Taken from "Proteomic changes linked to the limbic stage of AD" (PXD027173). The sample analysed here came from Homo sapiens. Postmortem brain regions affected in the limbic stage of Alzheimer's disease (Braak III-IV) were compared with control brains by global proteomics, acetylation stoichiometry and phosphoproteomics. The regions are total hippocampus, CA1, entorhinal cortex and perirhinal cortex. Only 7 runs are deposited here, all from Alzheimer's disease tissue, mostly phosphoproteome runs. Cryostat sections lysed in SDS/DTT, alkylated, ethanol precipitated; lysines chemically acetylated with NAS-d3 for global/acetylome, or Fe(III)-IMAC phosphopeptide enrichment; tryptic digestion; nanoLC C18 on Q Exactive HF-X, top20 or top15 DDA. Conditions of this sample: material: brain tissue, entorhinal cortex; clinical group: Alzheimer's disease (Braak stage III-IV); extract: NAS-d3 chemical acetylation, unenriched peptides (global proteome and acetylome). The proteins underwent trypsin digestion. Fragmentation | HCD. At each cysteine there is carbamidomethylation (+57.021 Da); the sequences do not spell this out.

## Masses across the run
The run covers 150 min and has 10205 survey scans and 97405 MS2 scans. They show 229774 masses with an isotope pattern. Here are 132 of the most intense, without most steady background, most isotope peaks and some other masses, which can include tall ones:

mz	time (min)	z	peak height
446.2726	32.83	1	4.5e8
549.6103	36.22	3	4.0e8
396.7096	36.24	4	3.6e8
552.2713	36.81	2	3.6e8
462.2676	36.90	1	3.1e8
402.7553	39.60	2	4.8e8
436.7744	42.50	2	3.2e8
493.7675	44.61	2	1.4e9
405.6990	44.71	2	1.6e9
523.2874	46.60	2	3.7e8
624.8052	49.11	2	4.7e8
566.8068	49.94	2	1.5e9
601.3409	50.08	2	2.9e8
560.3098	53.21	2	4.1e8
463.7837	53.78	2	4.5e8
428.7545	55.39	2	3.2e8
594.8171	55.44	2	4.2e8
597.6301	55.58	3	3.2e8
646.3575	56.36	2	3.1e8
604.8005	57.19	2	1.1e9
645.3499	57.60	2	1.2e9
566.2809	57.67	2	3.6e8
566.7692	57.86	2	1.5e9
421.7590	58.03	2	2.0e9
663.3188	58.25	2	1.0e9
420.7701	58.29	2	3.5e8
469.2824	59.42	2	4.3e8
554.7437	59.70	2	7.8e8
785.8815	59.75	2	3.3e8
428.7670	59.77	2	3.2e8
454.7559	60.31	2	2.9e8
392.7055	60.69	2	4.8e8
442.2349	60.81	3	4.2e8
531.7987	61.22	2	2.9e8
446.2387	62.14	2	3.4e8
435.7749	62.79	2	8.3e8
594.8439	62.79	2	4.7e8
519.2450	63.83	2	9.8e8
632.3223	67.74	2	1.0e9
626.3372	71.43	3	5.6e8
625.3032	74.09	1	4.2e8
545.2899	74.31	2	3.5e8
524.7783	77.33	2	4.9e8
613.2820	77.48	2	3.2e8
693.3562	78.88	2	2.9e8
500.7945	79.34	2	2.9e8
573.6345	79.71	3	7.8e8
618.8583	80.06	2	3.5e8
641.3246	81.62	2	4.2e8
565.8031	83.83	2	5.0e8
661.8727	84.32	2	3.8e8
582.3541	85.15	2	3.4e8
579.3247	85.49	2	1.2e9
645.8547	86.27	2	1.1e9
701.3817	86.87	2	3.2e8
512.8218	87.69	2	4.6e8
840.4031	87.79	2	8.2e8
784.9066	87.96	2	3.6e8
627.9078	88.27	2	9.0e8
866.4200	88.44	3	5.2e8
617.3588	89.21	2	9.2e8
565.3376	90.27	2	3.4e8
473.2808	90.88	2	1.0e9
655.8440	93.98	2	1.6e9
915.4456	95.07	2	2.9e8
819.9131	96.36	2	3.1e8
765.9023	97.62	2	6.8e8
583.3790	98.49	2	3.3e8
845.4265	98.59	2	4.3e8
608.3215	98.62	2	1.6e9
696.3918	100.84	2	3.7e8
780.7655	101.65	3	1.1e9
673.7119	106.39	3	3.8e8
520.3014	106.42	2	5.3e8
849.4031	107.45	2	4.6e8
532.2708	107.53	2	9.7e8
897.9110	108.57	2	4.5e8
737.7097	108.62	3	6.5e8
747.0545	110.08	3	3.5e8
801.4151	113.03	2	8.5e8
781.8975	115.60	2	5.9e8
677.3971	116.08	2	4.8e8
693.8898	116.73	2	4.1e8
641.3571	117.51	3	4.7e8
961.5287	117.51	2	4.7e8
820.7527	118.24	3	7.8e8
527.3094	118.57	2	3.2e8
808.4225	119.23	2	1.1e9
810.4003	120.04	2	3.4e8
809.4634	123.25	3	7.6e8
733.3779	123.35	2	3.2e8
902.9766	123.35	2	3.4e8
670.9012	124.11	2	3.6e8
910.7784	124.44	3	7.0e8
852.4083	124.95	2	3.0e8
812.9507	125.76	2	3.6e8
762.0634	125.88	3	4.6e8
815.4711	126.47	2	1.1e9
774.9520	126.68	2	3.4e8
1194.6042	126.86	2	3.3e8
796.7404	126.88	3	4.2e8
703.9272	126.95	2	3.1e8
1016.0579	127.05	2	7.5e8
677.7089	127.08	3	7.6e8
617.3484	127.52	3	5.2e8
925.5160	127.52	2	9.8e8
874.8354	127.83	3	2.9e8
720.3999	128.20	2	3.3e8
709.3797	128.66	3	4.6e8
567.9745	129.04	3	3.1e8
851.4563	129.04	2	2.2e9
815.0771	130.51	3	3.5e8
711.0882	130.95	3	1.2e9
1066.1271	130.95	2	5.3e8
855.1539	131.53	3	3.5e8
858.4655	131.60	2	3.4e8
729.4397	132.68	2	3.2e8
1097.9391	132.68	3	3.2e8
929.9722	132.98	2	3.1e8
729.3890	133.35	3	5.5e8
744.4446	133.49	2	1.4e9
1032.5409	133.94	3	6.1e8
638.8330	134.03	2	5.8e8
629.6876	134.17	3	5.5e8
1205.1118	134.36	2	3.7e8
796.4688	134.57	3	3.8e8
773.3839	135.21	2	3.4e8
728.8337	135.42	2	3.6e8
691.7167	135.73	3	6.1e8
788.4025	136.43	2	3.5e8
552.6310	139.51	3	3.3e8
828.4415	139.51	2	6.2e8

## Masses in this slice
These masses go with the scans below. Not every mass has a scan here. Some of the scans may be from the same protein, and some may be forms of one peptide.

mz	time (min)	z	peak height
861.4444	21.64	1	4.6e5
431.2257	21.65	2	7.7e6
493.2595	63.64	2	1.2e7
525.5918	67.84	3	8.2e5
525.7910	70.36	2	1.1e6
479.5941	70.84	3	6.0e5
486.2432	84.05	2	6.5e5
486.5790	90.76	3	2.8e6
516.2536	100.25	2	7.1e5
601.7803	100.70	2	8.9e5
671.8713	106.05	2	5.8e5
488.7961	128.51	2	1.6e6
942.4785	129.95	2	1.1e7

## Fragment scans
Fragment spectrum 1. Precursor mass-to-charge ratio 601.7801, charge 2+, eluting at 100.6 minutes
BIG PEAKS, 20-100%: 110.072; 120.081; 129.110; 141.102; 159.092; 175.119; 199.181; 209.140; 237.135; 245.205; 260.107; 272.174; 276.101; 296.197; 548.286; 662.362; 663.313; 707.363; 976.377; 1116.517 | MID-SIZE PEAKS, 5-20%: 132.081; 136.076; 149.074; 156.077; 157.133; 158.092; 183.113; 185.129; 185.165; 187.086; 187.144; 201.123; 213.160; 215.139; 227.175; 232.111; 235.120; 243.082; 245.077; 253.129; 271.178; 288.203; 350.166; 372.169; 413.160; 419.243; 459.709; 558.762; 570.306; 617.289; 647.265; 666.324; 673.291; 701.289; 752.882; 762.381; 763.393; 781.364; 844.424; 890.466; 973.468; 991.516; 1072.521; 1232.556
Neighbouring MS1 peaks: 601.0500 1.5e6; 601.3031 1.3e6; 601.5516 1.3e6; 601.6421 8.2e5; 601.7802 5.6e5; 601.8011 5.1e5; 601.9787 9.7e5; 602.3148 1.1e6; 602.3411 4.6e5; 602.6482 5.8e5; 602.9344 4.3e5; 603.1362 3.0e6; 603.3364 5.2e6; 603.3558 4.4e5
Ion assignments: 276.101 y2+, 413.160 y3+, 647.265 y5+, 976.377 y8+, 227.175 b2+, 199.181 a2+, 110.072 H immonium, 120.081 F immonium
Possible peptides:
1. LLDDVSFHPC (confidence 45%)

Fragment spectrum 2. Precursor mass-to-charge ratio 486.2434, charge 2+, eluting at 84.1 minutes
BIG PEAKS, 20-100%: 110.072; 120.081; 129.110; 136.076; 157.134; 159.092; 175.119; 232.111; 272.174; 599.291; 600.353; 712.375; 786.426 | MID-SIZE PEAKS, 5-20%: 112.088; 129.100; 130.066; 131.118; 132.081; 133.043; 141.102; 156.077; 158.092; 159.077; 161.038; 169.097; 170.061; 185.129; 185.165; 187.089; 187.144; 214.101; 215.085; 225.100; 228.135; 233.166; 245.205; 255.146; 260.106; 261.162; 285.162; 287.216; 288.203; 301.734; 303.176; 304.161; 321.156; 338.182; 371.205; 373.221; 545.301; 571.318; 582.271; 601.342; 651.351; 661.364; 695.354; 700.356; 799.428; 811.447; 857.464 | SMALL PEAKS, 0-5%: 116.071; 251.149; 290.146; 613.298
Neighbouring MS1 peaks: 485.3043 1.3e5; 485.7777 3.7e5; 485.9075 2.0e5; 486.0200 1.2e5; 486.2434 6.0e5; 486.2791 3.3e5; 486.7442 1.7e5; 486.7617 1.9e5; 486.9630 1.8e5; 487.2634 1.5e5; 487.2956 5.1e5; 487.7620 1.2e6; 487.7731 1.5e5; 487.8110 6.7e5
Ion assignments: 175.119 y1+, 338.182 y2+, 599.291 y4+, 712.375 y5+, 811.447 y6+, 260.106 b2+, 158.092 y1-NH3+, 321.156 y2-NH3+, 582.271 y4-NH3+, 695.354 y5-NH3+, 133.043 a1+, 232.111 a2+, 112.088 R-NH3 immonium, 120.081 F immonium, 136.076 Y immonium
Possible peptides:
1. CVLNFYR (confidence 99%)

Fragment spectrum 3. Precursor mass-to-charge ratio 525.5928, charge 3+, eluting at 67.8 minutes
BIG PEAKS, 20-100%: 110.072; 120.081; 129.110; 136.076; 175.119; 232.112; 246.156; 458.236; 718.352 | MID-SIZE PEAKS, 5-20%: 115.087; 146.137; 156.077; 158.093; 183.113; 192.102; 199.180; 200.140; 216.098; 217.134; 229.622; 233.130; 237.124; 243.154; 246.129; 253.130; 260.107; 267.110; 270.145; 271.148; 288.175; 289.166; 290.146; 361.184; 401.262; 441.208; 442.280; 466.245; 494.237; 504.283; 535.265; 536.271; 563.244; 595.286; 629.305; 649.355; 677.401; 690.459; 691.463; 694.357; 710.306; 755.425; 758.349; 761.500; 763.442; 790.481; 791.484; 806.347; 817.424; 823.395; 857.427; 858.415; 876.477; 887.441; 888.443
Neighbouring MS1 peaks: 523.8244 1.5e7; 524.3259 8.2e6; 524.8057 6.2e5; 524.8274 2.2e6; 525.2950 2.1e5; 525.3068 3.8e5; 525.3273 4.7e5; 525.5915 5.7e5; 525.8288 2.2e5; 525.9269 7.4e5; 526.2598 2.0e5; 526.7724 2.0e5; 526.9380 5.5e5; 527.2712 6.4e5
Ion assignments: 175.119 y1+, 246.156 y2+, 361.184 y3+, 458.236 y4+, 229.622 y4++, 718.352 y6+, 817.424 y7+, 629.305 b5+, 758.349 b6+, 158.093 y1-NH3+, 441.208 y4-NH3+, 237.124 a2+, 216.098 int TN, 267.110 int HE, 466.245 int TNLH, 494.237 int NLHE, 110.072 H immonium, 136.076 Y immonium
Possible peptides:
1. YTNLHEVPYPDAR (confidence 99%)

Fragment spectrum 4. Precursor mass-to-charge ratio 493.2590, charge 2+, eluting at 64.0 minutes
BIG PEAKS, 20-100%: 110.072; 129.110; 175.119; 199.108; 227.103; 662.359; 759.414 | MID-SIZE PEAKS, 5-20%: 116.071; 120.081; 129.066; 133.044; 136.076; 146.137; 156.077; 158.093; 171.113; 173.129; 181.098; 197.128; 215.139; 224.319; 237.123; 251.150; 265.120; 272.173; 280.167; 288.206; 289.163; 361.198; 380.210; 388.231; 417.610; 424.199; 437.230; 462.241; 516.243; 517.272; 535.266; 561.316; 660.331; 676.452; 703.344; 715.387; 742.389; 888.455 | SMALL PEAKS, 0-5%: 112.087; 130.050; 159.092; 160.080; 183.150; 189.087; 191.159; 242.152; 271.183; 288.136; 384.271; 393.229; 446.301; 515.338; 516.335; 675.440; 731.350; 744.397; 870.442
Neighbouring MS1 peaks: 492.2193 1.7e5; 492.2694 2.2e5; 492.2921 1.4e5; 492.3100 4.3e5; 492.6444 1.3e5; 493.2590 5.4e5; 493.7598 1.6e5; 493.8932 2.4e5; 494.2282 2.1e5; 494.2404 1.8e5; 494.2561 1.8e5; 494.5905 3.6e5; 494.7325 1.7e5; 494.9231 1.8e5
Ion assignments: 175.119 y1+, 361.198 y2+, 462.241 y3+, 561.316 y4+, 662.359 y5+, 759.414 y6+, 380.210 y6++, 888.455 y7+, 227.103 b2+, 158.093 y1-NH3+, 742.389 y6-NH3+, 870.442 y7-H2O+, 199.108 a2+, 288.136 int TW, 112.087 R-NH3 immonium, 159.092 W immonium
Possible peptides:
1. PEPTVTWR (confidence 99%)

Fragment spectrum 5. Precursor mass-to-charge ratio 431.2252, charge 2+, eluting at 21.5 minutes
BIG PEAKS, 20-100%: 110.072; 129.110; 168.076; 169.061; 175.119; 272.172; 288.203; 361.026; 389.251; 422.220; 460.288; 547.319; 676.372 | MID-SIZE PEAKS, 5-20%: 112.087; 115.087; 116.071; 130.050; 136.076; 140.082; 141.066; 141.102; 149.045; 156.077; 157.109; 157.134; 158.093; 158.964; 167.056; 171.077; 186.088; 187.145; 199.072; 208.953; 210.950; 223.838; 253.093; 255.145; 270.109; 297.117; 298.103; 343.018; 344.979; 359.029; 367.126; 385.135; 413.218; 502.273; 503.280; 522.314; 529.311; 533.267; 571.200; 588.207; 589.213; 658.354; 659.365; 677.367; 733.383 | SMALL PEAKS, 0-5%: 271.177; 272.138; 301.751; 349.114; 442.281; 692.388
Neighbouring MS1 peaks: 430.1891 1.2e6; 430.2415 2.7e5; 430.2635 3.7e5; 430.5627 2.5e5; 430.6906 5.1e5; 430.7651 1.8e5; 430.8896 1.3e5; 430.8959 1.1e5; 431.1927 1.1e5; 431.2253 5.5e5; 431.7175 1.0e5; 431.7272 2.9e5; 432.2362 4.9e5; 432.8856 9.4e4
Ion assignments: 175.119 y1+, 288.203 y2+, 389.251 y3+, 460.288 y4+, 547.319 y5+, 733.383 y7+, 186.088 b2+, 157.109 y1-H2O+, 271.177 y2-NH3+, 442.281 y4-H2O+, 529.311 y5-H2O+, 658.354 y6-H2O+, 168.076 b2-H2O+, 169.061 b2-NH3+, 297.117 b3-H2O+, 298.103 b3-NH3+, 385.135 b4-NH3+, 158.093 a2+, 422.220 parent-H2O++, 112.087 R-NH3 immonium
Possible peptides:
1. QGESATLR (confidence 99%)

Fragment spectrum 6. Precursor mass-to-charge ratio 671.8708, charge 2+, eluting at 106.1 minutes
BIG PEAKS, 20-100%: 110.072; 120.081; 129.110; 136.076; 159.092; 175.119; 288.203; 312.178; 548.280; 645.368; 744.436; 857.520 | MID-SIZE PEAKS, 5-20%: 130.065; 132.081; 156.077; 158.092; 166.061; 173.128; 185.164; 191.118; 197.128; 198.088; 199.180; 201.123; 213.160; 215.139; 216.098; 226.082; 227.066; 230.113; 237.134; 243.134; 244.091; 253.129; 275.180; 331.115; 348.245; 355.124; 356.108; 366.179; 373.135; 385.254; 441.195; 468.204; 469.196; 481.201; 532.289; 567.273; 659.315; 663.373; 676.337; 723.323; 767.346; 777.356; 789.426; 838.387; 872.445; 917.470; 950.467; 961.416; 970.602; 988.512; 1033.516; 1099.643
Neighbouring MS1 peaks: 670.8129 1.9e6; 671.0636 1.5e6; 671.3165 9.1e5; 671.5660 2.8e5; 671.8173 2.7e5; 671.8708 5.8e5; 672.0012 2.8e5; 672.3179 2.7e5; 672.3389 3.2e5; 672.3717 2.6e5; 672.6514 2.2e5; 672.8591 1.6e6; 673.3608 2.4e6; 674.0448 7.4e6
Ion assignments: 175.119 y1+, 532.289 y5+, 645.368 y6+, 744.436 y7+, 857.520 y8+, 970.602 y9+, 1099.643 y10+, 244.091 b2+, 373.135 b3+, 158.092 y1-NH3+, 226.082 b2-H2O+, 227.066 b2-NH3+, 355.124 b3-H2O+, 356.108 b3-NH3+, 468.204 b4-H2O+, 469.196 b4-NH3+, 216.098 a2+
Possible peptides:
1. QDELIVLNVSGR (confidence 99%)
Probable second peptide in the scan: HMQAVAEAWAQLQGSSAAR (3+), giving 548.280 y6+, 567.273 b5+, 676.337 y7+, 767.346 b7+, 789.426 y8+, 838.387 b8+, 988.512 y10+

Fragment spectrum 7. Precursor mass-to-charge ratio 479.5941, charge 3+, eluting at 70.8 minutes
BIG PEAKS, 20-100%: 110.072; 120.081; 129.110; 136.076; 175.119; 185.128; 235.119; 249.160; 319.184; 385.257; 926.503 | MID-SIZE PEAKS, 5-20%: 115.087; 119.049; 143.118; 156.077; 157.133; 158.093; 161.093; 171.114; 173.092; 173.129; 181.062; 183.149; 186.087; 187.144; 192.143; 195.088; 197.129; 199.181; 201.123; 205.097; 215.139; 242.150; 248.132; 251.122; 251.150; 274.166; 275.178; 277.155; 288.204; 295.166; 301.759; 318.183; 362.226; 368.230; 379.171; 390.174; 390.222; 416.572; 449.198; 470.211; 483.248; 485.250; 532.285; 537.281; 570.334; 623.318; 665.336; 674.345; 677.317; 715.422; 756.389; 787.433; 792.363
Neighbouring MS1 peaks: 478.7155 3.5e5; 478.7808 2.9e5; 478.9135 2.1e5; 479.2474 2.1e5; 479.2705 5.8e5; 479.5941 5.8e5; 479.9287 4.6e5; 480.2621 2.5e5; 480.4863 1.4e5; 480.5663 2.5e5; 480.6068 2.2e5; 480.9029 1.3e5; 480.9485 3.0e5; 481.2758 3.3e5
Ion assignments: 175.119 y1+, 288.204 y2+, 385.257 y3+, 570.334 y5+, 926.503 y9+, 532.285 y10++, 277.155 b2+, 158.093 y1-NH3+, 368.230 y3-NH3+, 623.318 b12-NH3++, 249.160 a2+, 143.118 int GL-CO, 171.114 int GL, 186.087 int GQ, 195.088 int HG, 235.119 int PH, 110.072 H immonium, 136.076 Y immonium
Possible peptides:
1. YLPHGLGEGQPLR (confidence 99%)

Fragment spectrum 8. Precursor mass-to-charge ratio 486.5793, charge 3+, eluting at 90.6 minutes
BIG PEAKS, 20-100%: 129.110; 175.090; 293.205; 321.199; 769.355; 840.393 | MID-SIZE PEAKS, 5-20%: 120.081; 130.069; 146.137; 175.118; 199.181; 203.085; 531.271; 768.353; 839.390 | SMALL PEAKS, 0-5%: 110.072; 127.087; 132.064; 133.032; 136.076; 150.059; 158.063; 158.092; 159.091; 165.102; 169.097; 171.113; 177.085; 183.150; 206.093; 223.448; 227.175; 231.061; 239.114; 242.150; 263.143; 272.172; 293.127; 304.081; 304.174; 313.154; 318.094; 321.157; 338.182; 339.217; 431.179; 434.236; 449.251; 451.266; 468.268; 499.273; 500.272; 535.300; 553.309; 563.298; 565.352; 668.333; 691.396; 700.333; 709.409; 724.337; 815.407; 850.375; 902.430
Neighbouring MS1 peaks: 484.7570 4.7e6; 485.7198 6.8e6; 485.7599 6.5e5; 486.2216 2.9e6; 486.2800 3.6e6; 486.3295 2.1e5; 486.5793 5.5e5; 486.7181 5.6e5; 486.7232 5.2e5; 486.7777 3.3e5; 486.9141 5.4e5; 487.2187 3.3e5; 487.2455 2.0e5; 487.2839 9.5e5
Ion assignments: 175.118 y1+, 531.271 y4+, 668.333 y5+, 815.407 y6+, 902.430 y7+, 227.175 b2+, 158.092 y1-NH3+, 199.181 a2+, 110.072 H immonium, 120.081 F immonium
Possible peptides:
1. LLDDVSFHPCVR (confidence 90%)

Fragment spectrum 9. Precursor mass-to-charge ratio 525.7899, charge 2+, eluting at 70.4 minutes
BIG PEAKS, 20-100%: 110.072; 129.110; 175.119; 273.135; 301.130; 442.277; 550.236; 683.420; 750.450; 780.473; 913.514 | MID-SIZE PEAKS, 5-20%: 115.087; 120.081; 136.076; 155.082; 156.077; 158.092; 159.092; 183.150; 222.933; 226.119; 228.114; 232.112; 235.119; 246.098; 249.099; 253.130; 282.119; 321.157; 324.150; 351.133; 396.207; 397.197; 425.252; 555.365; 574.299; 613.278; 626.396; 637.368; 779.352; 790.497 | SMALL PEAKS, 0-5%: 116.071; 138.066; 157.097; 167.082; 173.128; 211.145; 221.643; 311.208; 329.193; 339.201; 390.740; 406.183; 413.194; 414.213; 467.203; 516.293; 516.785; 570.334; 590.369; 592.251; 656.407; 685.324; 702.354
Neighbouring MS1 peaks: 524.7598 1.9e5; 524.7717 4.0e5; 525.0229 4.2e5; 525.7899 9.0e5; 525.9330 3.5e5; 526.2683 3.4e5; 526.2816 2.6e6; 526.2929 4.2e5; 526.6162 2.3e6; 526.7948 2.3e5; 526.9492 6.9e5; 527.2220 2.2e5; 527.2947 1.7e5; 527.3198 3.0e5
Ion assignments: 175.119 y1+, 637.368 y5+, 750.450 y6+, 913.514 y7+, 301.130 b2+, 414.213 b3+, 158.092 y1-NH3+, 321.157 y2-NH3+, 396.207 b3-H2O+, 273.135 a2+, 516.785 parent-H2O++, 110.072 H immonium, 136.076 Y immonium
Possible peptides:
1. HYLLSVYR (confidence 95%)

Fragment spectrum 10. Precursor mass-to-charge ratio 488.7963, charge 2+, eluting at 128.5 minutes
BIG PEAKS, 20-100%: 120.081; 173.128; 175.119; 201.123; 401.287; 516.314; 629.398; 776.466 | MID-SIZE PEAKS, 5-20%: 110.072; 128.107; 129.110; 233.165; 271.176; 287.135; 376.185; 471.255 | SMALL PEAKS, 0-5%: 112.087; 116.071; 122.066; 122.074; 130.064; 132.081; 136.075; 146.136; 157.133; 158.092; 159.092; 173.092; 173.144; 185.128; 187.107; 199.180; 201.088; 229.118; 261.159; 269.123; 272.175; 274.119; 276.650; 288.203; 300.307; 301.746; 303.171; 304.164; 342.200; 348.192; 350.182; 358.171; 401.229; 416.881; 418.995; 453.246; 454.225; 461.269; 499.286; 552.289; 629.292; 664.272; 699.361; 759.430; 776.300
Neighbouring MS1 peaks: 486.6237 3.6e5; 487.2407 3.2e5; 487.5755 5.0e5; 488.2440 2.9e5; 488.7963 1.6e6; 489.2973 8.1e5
Ion assignments: 175.119 y1+, 288.203 y2+, 401.287 y3+, 516.314 y4+, 629.398 y5+, 776.466 y6+, 201.123 b2+, 348.192 b3+, 158.092 y1-NH3+, 271.176 y2-NH3+, 499.286 y4-NH3+, 173.128 a2+, 229.118 int LD, 233.165 int IF-CO, 261.159 int IF, 342.200 int LDI, 376.185 int FLD, 112.087 R-NH3 immonium, 120.081 F immonium
Possible peptides:
1. SIFLDILR (confidence 99%)

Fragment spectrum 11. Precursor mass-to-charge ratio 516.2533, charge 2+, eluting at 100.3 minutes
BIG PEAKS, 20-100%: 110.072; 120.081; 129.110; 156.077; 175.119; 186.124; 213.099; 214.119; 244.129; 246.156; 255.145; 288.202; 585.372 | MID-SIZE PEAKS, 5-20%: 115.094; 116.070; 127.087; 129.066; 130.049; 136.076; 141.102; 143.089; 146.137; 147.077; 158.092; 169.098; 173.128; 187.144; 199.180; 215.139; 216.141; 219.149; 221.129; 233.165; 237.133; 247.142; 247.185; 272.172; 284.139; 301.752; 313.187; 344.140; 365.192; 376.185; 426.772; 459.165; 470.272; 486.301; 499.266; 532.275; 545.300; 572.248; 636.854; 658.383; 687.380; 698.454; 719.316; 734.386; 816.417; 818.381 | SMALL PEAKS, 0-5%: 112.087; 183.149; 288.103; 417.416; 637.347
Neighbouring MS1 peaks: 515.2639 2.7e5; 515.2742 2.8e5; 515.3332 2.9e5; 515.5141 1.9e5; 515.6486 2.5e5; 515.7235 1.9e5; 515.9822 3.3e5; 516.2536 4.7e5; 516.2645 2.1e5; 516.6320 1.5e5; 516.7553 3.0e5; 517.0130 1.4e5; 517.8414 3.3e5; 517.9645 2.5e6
Ion assignments: 156.077 y1+, 213.099 y2+, 344.140 y3+, 459.165 y4+, 572.248 y5+, 719.316 y6+, 818.381 y7+, 214.119 b2+, 313.187 b3+, 186.124 a2+, 376.185 int FID, 110.072 H immonium, 120.081 F immonium
Possible peptides:
1. NVVFIDMGH (confidence 99%)

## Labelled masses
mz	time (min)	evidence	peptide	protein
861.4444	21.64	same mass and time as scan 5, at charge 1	QGESATLR	OPCML (or a close relative)
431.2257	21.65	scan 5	QGESATLR	OPCML (or a close relative)
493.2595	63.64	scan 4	PEPTVTWR	OPCML (or a close relative)
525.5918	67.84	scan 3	YTNLHEVPYPDAR	HSPA4L
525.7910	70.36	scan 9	HYLLSVYR	AP3M2
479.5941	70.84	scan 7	YLPHGLGEGQPLR	MBLAC1
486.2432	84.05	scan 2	CVLNFYR	KCND3
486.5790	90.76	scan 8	LLDDVSFHPCVR	AP3M2
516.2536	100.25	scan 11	NVVFIDMGH	HSPA4L
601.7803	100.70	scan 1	LLDDVSFHPC (only a guess)	AP3M2 (or a close relative), if the peptide is right
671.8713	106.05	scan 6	QDELIVLNVSGR	KCND3
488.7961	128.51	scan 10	SIFLDILR	NECAB1
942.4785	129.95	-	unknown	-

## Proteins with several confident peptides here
- Scans 2 and 6: 2 peptides of A-type voltage-gated potassium channel KCND3 (KCND3, Q9UK17). These scans cover residues 38-49 and 93-99 of its 655 residues.
- Scans 3 and 11: 2 peptides of Heat shock 70 kDa protein 4L (HSPA4L, O95757). These scans cover residues 197-205 and 446-458 of its 839 residues.
- Scans 4 and 5: 2 peptides of Opioid-binding protein/cell adhesion molecule (OPCML, Q14982). These scans cover residues 49-56 and 163-170 of its 345 residues. Each could also come from a close relative.
- Scans 8 and 9: 2 peptides of AP-3 complex subunit mu-2 (AP3M2, P53677). These scans cover residues 54-61 and 227-238 of its 418 residues. Scan 1 may belong here too.